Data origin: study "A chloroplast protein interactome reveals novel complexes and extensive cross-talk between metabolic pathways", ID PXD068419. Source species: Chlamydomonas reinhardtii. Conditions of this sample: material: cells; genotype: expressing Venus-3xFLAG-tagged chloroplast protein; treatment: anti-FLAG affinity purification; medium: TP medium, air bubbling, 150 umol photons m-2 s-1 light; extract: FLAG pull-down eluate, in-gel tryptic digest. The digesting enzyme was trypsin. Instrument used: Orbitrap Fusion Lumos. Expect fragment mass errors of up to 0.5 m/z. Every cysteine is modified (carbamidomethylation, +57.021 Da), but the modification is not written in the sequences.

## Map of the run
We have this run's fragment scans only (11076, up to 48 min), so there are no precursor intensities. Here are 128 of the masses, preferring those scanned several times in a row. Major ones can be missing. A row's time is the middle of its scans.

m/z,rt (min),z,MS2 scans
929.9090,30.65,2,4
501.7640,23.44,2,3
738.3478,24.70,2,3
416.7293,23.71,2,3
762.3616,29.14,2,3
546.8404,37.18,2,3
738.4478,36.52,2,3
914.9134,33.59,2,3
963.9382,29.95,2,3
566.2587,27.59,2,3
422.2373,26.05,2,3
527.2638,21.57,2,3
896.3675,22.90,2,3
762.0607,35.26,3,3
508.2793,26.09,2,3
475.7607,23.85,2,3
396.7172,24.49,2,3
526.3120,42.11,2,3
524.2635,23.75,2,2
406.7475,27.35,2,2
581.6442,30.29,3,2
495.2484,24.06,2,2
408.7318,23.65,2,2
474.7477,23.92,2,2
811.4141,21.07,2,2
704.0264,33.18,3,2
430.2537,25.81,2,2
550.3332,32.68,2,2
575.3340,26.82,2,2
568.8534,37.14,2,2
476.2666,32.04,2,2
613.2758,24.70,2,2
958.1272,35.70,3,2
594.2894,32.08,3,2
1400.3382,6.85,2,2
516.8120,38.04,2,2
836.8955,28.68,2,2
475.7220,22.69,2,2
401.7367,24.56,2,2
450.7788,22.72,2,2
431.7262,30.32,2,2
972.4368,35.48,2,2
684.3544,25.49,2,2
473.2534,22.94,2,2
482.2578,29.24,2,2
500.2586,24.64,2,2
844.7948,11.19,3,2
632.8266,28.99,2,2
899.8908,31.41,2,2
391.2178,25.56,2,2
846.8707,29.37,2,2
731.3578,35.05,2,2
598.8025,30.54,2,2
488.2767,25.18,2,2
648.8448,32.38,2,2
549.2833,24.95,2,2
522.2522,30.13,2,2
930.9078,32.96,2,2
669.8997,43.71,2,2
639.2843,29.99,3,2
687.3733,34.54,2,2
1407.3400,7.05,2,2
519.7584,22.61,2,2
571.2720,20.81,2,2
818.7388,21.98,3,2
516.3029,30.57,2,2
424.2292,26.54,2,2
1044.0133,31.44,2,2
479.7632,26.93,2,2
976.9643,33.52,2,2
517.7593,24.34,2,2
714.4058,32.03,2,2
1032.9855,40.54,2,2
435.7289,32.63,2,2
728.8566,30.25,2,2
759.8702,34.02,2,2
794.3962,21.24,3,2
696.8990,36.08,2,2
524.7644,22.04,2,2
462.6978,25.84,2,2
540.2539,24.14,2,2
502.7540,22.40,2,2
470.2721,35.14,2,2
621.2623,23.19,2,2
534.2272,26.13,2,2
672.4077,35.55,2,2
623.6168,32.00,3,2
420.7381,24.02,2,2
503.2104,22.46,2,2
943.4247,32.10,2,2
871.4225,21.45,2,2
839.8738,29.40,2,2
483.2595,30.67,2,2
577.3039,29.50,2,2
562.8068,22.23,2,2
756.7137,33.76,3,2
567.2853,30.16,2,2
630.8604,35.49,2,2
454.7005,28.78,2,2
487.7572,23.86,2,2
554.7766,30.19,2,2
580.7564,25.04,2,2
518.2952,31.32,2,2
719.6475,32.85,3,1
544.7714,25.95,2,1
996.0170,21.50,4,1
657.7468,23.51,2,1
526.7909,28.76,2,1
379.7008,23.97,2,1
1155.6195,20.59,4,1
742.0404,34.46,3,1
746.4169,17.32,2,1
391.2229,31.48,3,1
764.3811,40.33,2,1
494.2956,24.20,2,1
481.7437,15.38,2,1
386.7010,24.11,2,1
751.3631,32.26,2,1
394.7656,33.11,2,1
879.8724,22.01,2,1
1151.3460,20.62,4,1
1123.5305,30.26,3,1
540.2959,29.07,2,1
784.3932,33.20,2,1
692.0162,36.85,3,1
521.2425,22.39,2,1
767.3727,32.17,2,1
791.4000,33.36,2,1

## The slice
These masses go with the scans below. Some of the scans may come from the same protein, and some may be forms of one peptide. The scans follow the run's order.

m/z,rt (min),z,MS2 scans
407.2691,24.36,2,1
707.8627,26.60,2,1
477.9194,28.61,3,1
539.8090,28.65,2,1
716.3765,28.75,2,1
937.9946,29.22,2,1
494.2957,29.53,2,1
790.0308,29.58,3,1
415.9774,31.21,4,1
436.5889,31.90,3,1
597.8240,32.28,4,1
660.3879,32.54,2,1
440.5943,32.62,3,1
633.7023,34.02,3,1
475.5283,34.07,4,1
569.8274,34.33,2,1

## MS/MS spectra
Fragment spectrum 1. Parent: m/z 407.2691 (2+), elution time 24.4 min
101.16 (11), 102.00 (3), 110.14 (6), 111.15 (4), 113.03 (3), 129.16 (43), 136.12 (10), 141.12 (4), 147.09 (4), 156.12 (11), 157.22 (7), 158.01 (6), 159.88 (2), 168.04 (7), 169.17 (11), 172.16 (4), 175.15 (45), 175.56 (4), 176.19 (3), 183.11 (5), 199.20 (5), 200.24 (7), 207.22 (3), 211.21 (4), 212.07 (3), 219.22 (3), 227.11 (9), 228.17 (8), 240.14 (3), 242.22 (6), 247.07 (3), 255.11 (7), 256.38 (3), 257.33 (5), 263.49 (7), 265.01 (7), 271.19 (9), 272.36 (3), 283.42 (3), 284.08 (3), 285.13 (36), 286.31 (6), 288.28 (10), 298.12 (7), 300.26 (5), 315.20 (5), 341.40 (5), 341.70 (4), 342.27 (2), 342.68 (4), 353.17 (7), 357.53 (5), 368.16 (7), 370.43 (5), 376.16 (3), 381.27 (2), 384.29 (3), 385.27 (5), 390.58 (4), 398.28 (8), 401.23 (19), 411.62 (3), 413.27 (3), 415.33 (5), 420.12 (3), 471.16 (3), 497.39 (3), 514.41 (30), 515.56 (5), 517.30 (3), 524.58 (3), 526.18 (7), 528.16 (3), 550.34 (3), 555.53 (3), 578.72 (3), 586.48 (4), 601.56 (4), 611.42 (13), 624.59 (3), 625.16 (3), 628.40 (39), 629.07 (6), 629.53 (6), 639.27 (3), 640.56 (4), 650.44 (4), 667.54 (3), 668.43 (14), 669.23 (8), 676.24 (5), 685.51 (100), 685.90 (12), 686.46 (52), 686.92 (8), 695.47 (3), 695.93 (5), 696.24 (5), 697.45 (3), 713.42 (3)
What each peak is:
y1+: 175.15
y2+: 288.28
y3+: 401.23
y4+: 514.41
y5+: 628.40
y6+: 685.51
b3+: 300.26
b4+: 413.27
y2-NH3+: 271.19
y4-NH3+: 497.39
y6-NH3+: 668.43
b2-NH3+: 169.17
a1+: 101.16
y5-NH3+ or a6+: 611.42
y4+ isotope: 515.56
y6-NH3+ isotope: 669.23
Possible peptides:
* KGNLIIR [near certain]

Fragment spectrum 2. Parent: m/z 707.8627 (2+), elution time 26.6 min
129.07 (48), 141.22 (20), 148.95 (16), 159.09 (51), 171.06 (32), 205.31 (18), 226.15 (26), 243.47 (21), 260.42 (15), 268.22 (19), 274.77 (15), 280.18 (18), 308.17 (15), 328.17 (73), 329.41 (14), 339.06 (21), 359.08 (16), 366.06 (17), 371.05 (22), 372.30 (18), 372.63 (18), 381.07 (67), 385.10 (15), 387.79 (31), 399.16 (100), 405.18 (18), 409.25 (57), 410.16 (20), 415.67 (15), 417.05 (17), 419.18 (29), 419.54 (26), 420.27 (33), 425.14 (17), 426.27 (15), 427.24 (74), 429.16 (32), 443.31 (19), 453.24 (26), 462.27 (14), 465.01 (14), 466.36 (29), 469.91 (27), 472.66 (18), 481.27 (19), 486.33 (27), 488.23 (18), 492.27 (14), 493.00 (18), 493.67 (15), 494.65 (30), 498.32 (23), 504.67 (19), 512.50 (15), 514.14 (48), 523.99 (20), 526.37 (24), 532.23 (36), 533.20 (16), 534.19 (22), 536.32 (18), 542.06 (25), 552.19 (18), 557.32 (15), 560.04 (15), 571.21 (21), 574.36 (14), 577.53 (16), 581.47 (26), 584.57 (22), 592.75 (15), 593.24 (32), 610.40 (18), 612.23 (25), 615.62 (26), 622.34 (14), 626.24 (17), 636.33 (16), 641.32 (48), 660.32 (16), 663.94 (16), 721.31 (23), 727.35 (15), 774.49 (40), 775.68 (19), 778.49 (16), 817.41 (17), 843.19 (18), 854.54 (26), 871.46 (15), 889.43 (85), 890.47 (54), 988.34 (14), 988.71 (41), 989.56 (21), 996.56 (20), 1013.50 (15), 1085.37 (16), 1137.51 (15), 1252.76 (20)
What each peak is:
y4+: 419.18
y5+: 532.23
y6+: 660.32
y7+: 774.49
y7++: 387.79
y8+: 889.43
y9+: 988.71
y9++: 494.65
b3+: 328.17
b4+: 427.24
b5+: 526.37
b6+: 641.32
b9+: 996.56
y1-H2O+: 129.07
b4-H2O+: 409.25
b11-NH3+: 1137.51
a5+: 498.32
y5+ isotope: 533.20
y7+ isotope: 775.68
y8+ isotope: 890.47
y9+ isotope: 989.56
Possible peptides:
* (-17.03)-QESVVDNKLASNK [near certain]

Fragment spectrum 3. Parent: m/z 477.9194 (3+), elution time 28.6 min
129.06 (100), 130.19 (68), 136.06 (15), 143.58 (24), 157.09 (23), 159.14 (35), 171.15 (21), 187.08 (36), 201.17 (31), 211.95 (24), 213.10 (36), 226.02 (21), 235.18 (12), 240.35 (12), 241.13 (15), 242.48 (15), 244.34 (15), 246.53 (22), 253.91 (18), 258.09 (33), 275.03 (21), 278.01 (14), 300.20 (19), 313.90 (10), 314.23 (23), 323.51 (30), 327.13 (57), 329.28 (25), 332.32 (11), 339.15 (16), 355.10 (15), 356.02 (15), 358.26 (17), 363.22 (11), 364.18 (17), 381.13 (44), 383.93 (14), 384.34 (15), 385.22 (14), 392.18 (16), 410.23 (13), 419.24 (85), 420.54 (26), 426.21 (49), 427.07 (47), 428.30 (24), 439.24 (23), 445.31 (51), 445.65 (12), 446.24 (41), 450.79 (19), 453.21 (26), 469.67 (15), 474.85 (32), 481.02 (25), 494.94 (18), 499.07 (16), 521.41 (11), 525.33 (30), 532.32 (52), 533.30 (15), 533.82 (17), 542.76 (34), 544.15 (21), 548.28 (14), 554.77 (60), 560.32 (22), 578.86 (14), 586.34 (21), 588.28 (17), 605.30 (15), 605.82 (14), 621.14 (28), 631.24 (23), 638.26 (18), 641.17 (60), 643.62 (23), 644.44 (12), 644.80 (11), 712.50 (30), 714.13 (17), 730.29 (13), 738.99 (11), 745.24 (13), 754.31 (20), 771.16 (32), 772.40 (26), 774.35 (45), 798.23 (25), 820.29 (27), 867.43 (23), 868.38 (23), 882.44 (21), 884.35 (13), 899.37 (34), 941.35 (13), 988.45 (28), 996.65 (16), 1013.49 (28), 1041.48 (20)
Compared with scan 2, the neutral mass is about 17.03 Da heavier. The peaks in common include scan 2's y4+, y5+, y7+, y9+ and y9++. Moved by the same mass: scan 2's b9+ to 1013.49.
What each peak is:
y4+: 419.24
y5+: 532.32
y7+: 774.35
y8++: 445.31
y9+: 988.45
y9++: 494.94
b2+: 258.09
b8++: 450.79
b9+: 1013.49
b10++: 542.76
b11++: 586.34
y1-H2O+: 129.06
b2-NH3+: 241.13
b3-H2O+: 327.13
b4-H2O+: 426.21
y5+ isotope: 533.30
Possible peptides:
* QESVVDNKLASNK [near certain]

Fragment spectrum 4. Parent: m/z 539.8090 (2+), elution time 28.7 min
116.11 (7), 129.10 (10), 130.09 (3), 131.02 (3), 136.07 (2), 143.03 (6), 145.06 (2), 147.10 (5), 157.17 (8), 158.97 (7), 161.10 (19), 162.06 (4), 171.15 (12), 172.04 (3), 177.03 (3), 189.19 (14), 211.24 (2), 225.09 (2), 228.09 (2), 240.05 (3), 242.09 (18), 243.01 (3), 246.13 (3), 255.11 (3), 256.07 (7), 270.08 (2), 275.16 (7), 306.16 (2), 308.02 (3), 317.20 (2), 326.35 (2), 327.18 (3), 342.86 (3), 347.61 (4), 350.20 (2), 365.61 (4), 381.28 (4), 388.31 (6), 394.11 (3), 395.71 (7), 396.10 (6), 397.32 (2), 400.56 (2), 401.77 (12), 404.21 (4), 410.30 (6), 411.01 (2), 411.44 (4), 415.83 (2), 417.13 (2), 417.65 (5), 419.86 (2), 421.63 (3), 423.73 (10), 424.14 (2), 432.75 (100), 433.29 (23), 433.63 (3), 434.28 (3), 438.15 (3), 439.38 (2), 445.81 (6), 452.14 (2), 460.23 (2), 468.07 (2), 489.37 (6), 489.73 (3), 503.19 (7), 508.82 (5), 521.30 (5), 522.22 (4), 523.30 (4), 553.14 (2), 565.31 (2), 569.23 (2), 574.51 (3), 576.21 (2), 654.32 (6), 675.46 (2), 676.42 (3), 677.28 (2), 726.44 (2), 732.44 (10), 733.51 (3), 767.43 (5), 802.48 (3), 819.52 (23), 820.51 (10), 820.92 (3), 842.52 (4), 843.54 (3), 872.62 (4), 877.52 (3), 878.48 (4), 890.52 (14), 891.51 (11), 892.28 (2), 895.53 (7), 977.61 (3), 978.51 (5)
What each peak is:
y1+: 147.10
y2+: 275.16
y3+: 388.31
y6+: 675.46
y7+: 732.44
y8+: 819.52
y9+: 890.52
y10+: 977.61
b2+: 189.19
b5+: 404.21
y1-H2O+: 129.10
y8-NH3+: 802.48
y9-H2O+: 872.62
b2-H2O+: 171.15
b3-H2O+: 242.09
a2+: 161.10
y7+ isotope: 733.51
y8+ isotope: 820.51
Possible peptides:
* TSASGTSVLKK [near certain]

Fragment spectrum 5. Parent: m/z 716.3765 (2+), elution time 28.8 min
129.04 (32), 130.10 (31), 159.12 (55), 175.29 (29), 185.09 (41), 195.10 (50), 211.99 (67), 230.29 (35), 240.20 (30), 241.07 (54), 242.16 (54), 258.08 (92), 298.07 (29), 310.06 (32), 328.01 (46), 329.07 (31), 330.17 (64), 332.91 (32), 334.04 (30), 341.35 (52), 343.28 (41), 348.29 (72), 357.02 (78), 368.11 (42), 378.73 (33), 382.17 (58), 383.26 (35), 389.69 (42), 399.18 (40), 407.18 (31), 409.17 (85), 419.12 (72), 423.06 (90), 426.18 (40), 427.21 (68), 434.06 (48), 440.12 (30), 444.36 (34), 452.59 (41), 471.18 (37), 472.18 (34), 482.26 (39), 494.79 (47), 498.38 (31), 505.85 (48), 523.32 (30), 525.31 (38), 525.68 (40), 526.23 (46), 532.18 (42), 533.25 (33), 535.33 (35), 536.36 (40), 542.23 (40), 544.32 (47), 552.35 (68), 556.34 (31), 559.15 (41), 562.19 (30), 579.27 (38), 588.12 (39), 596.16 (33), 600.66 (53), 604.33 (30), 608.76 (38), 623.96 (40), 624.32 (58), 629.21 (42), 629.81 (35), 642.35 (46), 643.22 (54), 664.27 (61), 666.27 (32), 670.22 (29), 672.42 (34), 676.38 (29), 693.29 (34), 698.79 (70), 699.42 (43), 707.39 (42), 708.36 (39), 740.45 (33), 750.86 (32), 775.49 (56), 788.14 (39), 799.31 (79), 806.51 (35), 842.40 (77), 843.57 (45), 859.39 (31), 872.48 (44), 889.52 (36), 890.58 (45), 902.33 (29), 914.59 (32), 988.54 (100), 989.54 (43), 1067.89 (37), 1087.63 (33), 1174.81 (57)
The same neutral mass as scan 3, in a different charge state and at about the same time. Shared peaks include scan 3's b2+, y4+, y5+ and y9+.
What each peak is:
y3+: 348.29
y4+: 419.12
y5+: 532.18
y8+: 889.52
y9+: 988.54
y10+: 1087.63
y11+: 1174.81
b2+: 258.08
b4+: 444.36
b2-H2O+: 240.20
parent-H2O++: 707.39
y9+ isotope: 989.54
Possible peptides:
* QESVVDNKLASNK [near certain]

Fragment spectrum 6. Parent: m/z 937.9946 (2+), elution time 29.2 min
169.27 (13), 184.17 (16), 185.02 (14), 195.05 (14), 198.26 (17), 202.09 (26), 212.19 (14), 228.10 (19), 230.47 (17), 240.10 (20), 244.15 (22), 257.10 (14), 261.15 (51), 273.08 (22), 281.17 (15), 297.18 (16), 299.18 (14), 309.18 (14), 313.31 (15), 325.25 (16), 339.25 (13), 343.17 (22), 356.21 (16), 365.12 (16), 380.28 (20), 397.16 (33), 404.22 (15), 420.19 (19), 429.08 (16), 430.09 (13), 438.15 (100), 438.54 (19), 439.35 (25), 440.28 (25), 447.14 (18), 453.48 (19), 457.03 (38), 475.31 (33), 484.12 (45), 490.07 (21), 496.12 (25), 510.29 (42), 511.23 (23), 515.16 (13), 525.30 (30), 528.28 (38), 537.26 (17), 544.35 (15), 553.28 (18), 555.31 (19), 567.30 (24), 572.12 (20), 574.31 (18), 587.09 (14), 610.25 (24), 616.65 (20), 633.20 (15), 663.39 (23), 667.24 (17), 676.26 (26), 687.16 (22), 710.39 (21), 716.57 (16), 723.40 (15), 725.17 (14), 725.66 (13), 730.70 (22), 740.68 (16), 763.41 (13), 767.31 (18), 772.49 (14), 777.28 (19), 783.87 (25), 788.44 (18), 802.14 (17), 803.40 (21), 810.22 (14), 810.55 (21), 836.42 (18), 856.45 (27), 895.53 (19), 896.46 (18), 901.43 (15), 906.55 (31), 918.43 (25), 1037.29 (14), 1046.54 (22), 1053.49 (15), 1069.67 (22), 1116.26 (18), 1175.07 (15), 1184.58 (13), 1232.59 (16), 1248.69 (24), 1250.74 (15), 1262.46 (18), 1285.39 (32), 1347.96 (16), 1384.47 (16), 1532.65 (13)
What each peak is:
y2+: 261.15
y4+: 475.31
y5+: 574.31
y8+: 918.43
y9+: 1046.54
y11+: 1248.69
y14+: 1532.65
b3+: 343.17
b5+: 528.28
y2-NH3+: 244.15
y8-NH3+: 901.43
b2-H2O+: 212.19
b3-H2O+: 325.25
b4-NH3+: 397.16
b5-H2O+: 510.29
b6-NH3+: 610.25
b7-H2O+: 710.39
a2+: 202.09
Possible peptides:
* QTIANVTTKQESVVDNK [near certain]

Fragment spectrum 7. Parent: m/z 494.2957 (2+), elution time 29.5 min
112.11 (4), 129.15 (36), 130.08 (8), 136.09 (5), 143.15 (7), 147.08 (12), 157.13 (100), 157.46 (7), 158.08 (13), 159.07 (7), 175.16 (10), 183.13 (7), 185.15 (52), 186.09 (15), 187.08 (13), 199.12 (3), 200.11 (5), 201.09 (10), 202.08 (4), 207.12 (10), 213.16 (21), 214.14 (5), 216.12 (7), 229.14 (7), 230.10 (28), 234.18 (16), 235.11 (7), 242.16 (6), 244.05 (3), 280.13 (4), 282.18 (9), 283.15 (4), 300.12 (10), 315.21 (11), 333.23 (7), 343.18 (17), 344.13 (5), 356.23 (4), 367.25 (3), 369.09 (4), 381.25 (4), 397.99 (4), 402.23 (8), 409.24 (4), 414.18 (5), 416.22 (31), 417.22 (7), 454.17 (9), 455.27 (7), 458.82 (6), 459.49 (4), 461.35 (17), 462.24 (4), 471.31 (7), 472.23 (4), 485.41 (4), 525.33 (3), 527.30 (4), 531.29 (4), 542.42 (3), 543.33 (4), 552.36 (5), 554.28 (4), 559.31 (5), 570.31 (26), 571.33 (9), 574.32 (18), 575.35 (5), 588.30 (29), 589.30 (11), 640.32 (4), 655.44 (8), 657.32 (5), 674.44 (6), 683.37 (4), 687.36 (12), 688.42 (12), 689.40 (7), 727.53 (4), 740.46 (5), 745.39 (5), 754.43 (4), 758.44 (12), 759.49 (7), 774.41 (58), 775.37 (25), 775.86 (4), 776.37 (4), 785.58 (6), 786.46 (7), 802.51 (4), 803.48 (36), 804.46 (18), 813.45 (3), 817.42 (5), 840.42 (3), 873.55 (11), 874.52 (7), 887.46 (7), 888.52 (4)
What each peak is:
y1+: 147.08
y2+: 234.18
y3+: 333.23
y4+: 461.35
y5+: 574.32
y6+: 688.42
y7+: 803.48
b2+: 185.15
b3+: 300.12
b4+: 414.18
b5+: 527.30
b6+: 655.44
b7+: 754.43
y1-H2O+: 129.15
y2-H2O+: 216.12
y3-H2O+: 315.21
y7-NH3+: 786.46
b3-H2O+: 282.18
a2+: 157.13
y4+ isotope: 462.24
y5+ isotope: 575.35
y6+ isotope: 689.40
y7+ isotope: 804.46
Possible peptides:
* AIDNIKVSK [near certain]

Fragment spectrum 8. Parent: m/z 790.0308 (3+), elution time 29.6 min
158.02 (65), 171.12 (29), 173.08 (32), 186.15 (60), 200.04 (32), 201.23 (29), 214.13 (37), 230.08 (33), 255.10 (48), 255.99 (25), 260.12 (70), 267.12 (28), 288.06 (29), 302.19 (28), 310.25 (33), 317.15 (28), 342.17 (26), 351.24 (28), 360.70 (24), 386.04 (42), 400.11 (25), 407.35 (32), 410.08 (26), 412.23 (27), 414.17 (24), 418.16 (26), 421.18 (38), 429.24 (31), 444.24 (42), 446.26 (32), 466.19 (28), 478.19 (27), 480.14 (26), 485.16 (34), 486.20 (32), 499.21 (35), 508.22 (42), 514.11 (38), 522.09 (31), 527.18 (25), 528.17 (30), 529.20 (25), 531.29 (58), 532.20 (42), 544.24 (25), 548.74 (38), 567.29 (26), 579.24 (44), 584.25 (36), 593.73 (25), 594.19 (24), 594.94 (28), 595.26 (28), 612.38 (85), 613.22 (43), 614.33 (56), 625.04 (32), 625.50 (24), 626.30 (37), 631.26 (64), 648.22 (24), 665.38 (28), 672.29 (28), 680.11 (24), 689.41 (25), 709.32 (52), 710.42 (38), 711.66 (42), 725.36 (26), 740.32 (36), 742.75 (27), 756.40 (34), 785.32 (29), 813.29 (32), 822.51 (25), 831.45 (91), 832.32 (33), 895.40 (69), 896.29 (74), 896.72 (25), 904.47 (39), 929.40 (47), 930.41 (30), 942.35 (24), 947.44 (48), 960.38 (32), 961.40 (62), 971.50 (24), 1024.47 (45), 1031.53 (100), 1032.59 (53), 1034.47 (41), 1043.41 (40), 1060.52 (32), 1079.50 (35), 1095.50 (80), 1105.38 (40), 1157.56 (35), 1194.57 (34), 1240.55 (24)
What each peak is:
y2+: 260.12
y3+: 407.35
y4+: 508.22
y5+: 595.26
y6+: 709.32
y8+: 895.40
y9+: 1024.47
y10+: 1095.50
y11+: 1194.57
y13++: 711.66
b2+: 186.15
b6+: 631.26
b9+: 947.44
b10+: 1060.52
b9-H2O+: 929.40
a2+: 158.02
b9-H2O+ isotope: 930.41
Possible peptides:
* NASMQVSDNLNVAEGENSTM(+15.99)LK [near certain]

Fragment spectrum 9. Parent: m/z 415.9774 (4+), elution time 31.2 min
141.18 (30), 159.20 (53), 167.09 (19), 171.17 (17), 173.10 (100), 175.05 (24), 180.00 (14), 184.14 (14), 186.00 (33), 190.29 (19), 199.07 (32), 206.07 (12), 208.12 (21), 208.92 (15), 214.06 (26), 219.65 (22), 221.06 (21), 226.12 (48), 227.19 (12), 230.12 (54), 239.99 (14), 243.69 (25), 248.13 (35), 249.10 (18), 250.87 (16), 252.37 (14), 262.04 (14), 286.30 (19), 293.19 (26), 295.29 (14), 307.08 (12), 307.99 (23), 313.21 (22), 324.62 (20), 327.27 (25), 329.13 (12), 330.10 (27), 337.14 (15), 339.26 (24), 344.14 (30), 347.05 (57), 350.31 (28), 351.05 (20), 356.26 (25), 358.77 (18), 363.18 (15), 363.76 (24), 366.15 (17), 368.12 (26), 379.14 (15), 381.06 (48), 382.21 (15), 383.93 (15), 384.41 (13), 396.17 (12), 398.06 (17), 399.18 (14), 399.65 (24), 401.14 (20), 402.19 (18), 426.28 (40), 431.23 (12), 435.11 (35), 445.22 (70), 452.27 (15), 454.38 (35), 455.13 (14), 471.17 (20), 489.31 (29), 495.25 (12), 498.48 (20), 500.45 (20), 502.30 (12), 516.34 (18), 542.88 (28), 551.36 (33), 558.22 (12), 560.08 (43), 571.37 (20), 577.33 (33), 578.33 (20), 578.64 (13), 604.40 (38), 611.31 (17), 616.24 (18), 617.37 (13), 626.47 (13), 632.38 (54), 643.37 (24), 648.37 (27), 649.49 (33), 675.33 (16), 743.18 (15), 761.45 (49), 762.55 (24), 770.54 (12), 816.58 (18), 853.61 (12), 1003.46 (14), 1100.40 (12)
Compared with scan 5, the neutral mass is about 229.14 Da heavier. Moved by the same mass: scan 5's y3+ to 577.33 (y5+ here), y4+ to 648.37 (y6+ here), y5+ to 761.45 (y7+ here).
What each peak is:
y2+: 248.13
y5+: 577.33
y6+: 648.37
y7+: 761.45
y7++: 381.06
y8++: 445.22
y9+: 1003.46
y9++: 502.30
y10++: 560.08
b10++: 542.88
b12++: 643.37
b4-H2O+: 426.28
a2+: 230.12
y7+ isotope: 762.55
Possible peptides:
* QESVVDNKLASNKTK [near certain]

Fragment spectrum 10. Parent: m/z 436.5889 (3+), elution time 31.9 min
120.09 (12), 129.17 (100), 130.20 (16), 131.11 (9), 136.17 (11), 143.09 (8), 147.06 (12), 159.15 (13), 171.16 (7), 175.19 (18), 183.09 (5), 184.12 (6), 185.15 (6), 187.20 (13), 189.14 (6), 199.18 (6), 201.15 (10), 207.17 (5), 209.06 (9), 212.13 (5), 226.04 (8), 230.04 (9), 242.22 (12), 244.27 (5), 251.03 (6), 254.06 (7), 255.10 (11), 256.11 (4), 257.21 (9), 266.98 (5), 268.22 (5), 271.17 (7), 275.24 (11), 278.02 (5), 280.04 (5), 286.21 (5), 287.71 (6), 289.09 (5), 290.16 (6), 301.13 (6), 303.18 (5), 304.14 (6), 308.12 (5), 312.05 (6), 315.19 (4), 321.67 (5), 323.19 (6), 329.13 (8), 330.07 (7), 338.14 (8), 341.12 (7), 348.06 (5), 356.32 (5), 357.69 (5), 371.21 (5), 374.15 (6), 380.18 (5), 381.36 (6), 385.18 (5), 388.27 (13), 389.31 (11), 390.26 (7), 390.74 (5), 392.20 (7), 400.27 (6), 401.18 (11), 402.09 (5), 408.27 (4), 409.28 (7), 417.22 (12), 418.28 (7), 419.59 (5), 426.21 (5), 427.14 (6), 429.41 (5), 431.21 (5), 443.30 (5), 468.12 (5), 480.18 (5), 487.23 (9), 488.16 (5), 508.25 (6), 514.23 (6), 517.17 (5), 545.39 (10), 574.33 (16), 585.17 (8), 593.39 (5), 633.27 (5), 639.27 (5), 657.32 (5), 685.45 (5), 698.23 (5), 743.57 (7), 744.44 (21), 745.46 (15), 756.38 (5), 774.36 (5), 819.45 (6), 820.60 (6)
Compared with scan 4, the neutral mass is about 229.14 Da heavier. Shared peaks include that scan's y1+, y2+, y3+ and y8+. Shifted by that mass: that scan's b5+ to 633.27 (b7+ here).
What each peak is:
y1+: 147.06
y2+: 275.24
y3+: 388.27
y4+: 487.23
y5+: 574.33
y6+++: 226.04
y8+: 819.45
b2+: 230.04
b7+: 633.27
y1-H2O+: 129.17
y2-H2O+: 257.21
y6-H2O++: 329.13
b2-H2O+: 212.13
a3+: 303.18
b4-NH3+ or y8-H2O++: 401.18
Possible peptides:
* TKTSASGTSVLKK [near certain]

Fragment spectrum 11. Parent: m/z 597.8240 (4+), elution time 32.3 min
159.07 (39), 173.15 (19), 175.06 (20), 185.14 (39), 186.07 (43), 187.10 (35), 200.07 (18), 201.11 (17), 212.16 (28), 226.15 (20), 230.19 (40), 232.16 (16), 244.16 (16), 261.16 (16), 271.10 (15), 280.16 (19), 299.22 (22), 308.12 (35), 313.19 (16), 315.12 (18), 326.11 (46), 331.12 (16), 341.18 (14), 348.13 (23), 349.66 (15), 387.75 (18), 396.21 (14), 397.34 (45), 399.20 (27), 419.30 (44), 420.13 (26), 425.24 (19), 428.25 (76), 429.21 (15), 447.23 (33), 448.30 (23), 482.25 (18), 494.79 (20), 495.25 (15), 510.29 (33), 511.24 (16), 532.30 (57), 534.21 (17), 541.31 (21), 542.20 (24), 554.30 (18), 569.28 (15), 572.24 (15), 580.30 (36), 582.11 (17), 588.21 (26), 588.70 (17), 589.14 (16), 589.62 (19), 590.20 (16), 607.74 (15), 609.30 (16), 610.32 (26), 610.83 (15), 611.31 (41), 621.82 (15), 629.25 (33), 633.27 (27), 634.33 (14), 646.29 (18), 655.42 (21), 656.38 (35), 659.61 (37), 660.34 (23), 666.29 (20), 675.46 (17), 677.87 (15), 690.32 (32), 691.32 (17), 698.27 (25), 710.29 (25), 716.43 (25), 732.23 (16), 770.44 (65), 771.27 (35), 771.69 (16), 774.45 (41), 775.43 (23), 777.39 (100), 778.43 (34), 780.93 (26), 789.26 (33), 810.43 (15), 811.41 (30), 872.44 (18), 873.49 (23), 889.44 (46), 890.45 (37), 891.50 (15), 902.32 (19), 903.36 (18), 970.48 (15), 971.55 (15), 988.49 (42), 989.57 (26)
Relative to scan 5, this peptide measures about 956.53 Da heavier. Shared peaks include scan 5's y3+, y4+, y5+ and y8+.
What each peak is:
y2+: 261.16
y3+: 348.13
y4+: 419.30
y5+: 532.30
y6+: 660.34
y7+: 774.45
y8+: 889.44
y13++: 716.43
b2+: 230.19
b11++: 607.74
y2-NH3+: 244.16
y9-H2O+: 970.48
b4-H2O+: 396.21
b5-H2O+: 510.29
b6-H2O+: 609.30
b6-NH3+: 610.32
b8-H2O+: 811.41
y8-NH3+ or y16-H2O++: 872.44
y9+ or y18++: 988.49
y7+ isotope: 775.43
Possible peptides:
* QTIANVTTKQESVVDNKLASNK [near certain]

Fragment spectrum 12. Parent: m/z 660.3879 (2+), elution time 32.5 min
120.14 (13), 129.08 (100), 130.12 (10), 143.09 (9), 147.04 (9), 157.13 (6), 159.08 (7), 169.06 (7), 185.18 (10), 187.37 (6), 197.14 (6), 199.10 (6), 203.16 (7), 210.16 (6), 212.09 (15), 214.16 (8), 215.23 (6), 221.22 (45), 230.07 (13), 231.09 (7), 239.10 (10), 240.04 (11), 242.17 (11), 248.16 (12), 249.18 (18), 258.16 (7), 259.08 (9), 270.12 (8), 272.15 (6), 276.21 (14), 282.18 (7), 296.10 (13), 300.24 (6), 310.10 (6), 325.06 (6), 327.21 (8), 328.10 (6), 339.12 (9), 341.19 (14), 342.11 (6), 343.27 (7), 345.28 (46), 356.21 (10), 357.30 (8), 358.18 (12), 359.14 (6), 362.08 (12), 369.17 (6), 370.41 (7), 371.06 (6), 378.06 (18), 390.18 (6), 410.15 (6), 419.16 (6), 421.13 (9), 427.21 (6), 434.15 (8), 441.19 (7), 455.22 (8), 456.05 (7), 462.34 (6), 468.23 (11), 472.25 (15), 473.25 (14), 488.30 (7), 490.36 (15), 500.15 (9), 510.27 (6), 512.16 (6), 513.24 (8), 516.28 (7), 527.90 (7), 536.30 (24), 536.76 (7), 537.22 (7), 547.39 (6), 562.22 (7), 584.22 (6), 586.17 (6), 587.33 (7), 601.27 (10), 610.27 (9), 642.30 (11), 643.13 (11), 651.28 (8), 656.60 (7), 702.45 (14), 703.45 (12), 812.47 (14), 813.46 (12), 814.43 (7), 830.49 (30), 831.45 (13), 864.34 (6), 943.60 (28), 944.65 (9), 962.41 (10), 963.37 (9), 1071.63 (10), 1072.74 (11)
What each peak is:
y1+: 147.04
y2+: 248.16
y3+: 345.28
y6+: 702.45
y7+: 830.49
y8+: 943.60
y9+: 1071.63
b2+: 249.18
b4+: 490.36
b9+: 1072.74
y1-H2O+: 129.08
y3-H2O+: 327.21
y7-H2O+: 812.47
a2+: 221.22
a4+: 462.34
b4-H2O+ or y8++: 472.25
immonium F: 120.14
y7+ isotope: 831.45
y8+ isotope: 944.65
Possible peptides:
* TFKIQTQKPTK [near certain]

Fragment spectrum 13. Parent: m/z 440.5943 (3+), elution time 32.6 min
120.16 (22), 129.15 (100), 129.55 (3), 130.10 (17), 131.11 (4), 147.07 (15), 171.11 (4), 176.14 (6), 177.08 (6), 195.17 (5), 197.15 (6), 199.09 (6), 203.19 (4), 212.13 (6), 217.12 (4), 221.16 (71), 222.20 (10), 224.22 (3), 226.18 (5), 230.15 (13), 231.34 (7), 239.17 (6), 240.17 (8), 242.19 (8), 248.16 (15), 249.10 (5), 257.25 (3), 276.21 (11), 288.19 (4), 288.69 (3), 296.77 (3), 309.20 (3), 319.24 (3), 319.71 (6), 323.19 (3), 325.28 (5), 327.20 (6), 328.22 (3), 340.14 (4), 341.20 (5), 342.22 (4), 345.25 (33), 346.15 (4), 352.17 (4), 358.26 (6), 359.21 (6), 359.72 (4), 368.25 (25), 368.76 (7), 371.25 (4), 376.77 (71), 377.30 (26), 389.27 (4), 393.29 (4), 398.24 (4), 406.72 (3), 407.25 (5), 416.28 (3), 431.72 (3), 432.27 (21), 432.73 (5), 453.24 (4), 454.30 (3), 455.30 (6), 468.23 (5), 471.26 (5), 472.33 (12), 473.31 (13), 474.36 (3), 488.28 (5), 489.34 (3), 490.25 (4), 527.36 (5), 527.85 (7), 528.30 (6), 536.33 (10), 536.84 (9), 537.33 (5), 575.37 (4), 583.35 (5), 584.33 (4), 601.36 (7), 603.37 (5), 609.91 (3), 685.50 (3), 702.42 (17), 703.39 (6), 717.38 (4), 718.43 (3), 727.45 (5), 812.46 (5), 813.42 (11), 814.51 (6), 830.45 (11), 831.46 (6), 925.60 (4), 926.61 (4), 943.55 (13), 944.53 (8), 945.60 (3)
The same neutral mass as scan 12, in a different charge state and at about the same time. The peaks in common include that scan's b4+, y1+, y2+, y3+, y6+, y7+ and y8+.
What each peak is:
y1+: 147.07
y2+: 248.16
y3+: 345.25
y4+: 473.31
y6+: 702.42
y7+: 830.45
y8+: 943.55
y9++: 536.33
y10++: 609.91
b3+: 377.30
b4+: 490.25
y1-H2O+: 129.15
y2-H2O+: 230.15
y3-H2O+: 327.20
y4-H2O+: 455.30
y7-NH3+: 813.42
a2+: 221.16
y8++ or b4-H2O+: 472.33
immonium F: 120.16
y4+ isotope: 474.36
y6+ isotope: 703.39
y7-NH3+ isotope: 814.51
y7+ isotope: 831.46
y8+ isotope: 944.53
Possible peptides:
* TFKIQTQKPTK [near certain]

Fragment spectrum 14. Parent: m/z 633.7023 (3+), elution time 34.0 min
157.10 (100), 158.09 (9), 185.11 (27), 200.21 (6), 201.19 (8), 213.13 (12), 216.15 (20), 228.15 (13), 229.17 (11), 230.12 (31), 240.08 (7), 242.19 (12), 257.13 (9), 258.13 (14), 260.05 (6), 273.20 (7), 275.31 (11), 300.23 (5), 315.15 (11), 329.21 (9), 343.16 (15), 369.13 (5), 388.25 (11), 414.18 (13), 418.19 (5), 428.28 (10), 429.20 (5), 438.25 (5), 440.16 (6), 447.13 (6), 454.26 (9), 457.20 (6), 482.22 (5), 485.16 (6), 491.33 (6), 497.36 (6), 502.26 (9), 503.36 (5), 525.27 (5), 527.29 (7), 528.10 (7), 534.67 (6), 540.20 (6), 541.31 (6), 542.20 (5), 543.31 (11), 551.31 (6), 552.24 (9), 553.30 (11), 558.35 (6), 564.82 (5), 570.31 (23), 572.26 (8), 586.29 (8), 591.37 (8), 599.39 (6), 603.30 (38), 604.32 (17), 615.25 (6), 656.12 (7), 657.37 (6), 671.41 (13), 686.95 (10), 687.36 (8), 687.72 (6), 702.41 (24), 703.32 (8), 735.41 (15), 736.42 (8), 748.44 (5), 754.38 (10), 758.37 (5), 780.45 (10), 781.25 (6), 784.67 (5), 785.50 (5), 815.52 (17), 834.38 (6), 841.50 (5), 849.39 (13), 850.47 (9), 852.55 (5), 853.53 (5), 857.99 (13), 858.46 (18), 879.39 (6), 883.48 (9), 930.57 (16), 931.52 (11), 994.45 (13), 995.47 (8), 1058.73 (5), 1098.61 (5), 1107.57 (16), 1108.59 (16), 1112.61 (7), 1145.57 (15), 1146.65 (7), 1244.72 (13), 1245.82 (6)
Compared with scan 7, this peptide measures about 911.51 Da heavier. The peaks in common include that scan's b2+, b3+, b4+, b5+ and b7+. Shifted by that mass: scan 7's y1+ to 1058.73 (y9+ here), y2+ to 1145.57 (y10+ here), y3+ to 1244.72 (y11+ here).
What each peak is:
y3+: 388.25
y4+: 502.26
y5+: 603.30
y6+: 702.41
y7+: 815.52
y8+: 930.57
y9+: 1058.73
y10+: 1145.57
y11+: 1244.72
y12++: 686.95
y15++: 858.46
b2+: 185.11
b3+: 300.23
b4+: 414.18
b5+: 527.29
b7+: 754.38
b8+: 841.50
b11++: 599.39
y2-H2O+: 257.13
y2-NH3+: 258.13
y5-NH3+: 586.29
a2+: 157.10
y5+ isotope: 604.32
y6+ isotope: 703.32
y8+ isotope: 931.52
y10+ isotope: 1146.65
y11+ isotope: 1245.82
Possible peptides:
* AIDNIKVSKDLVTNLQK [near certain]

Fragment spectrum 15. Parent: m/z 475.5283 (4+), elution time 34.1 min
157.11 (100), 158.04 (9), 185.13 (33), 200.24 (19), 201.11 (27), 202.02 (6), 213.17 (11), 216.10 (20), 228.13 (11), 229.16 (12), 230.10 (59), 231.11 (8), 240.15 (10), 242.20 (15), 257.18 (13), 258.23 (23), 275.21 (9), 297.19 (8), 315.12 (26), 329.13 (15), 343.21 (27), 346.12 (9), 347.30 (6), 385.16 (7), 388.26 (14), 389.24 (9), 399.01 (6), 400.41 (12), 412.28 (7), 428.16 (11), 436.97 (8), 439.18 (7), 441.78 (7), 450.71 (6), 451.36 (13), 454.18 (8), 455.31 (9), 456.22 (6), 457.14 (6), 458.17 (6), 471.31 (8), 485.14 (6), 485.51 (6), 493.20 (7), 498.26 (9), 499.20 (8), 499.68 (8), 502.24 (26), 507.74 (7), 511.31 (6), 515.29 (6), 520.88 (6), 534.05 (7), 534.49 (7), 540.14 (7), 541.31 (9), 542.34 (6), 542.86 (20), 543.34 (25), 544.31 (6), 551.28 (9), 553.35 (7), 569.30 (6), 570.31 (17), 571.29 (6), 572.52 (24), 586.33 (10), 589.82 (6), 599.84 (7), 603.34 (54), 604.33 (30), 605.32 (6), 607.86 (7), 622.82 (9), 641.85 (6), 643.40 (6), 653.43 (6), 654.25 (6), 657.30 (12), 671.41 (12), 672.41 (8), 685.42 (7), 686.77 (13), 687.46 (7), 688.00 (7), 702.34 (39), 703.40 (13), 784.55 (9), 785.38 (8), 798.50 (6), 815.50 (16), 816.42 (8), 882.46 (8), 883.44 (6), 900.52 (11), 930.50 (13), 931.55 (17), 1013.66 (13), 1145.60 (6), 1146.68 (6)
The same neutral mass as scan 14, in a different charge state and at about the same time. The peaks in common include scan 14's y3+, y4+, y5+, y6+, y7+, y8+, y10+ and y12++.
What each peak is:
y2+: 275.21
y3+: 388.26
y4+: 502.24
y5+: 603.34
y6+: 702.34
y7+: 815.50
y8+: 930.50
y10+: 1145.60
y11++: 622.82
y12++: 686.77
y15+++: 572.52
b2+: 185.13
b10++: 542.86
y2-H2O+: 257.18
y5-NH3+: 586.33
y6-NH3+: 685.42
y7-NH3+: 798.50
a2+: 157.11
y6+ isotope: 703.40
y7+ isotope: 816.42
Possible peptides:
* AIDNIKVSKDLVTNLQK [near certain]

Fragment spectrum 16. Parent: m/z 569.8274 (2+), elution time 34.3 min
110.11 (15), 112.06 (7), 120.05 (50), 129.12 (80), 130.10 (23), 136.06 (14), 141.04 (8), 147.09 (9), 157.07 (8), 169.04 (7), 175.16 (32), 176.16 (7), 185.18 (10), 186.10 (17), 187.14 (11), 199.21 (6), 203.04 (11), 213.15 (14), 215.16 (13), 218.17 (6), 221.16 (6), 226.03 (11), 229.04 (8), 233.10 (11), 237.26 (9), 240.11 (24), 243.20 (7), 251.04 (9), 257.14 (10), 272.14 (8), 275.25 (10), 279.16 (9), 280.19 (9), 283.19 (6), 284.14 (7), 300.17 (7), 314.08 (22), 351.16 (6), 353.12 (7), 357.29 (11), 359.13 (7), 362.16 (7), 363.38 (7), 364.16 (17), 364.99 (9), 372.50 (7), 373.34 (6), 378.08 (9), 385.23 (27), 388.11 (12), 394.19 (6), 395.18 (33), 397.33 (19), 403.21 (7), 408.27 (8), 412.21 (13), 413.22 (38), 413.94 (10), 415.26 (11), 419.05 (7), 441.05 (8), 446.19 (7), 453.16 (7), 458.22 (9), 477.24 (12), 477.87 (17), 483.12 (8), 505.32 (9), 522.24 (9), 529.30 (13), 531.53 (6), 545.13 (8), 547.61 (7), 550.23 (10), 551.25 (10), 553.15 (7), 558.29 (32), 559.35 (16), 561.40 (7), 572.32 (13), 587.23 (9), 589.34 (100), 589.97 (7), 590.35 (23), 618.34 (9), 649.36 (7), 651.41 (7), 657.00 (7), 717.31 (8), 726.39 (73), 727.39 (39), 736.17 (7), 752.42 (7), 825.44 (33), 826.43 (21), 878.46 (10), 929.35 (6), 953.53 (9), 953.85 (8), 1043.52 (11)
What each peak is:
y1+: 175.16
y5+: 589.34
y6+: 726.39
y7+: 825.44
y8+: 953.53
y8++: 477.24
b2+: 186.10
b3+: 314.08
b4+: 413.22
b5+: 550.23
y1-H2O+: 157.07
y3-NH3+: 362.16
y5-NH3+: 572.32
b2-NH3+: 169.04
b4-H2O+: 395.18
a4+: 385.23
immonium H: 110.11
immonium F: 120.05
y6+ isotope: 727.39
y7+ isotope: 826.43
Possible peptides:
* GQKVHPLGFR [very likely]

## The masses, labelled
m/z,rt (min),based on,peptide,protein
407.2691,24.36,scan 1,KGNLIIR,rps3
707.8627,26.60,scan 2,(-17.03)-QESVVDNKLASNK,a variant or close relative of rps3
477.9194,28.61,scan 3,QESVVDNKLASNK,a variant or close relative of rps3
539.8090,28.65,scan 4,TSASGTSVLKK,rps3
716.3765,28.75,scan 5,QESVVDNKLASNK,a variant or close relative of rps3
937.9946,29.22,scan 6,QTIANVTTKQESVVDNK,a variant or close relative of rps3
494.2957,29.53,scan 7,AIDNIKVSK,rps3
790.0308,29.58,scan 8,NASMQVSDNLNVAEGENSTM(+15.99)LK,rps3
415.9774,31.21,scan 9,QESVVDNKLASNKTK,a variant or close relative of rps3
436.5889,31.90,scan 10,TKTSASGTSVLKK,rps3
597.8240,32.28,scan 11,QTIANVTTKQESVVDNKLASNK,a variant or close relative of rps3
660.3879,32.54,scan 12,TFKIQTQKPTK,rps3
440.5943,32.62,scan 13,TFKIQTQKPTK,rps3
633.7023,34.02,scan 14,AIDNIKVSKDLVTNLQK,rps3
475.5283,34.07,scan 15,AIDNIKVSKDLVTNLQK,rps3
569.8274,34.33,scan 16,GQKVHPLGFR,rps3

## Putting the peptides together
- Scans 1, 2, 3, 4, 5, 6, 7, 8, 9, 10, 11, 12, 13, 14, 15 and 16: 12 peptides of Small ribosomal subunit protein uS3c (rps3, Q08365) or of its close relatives.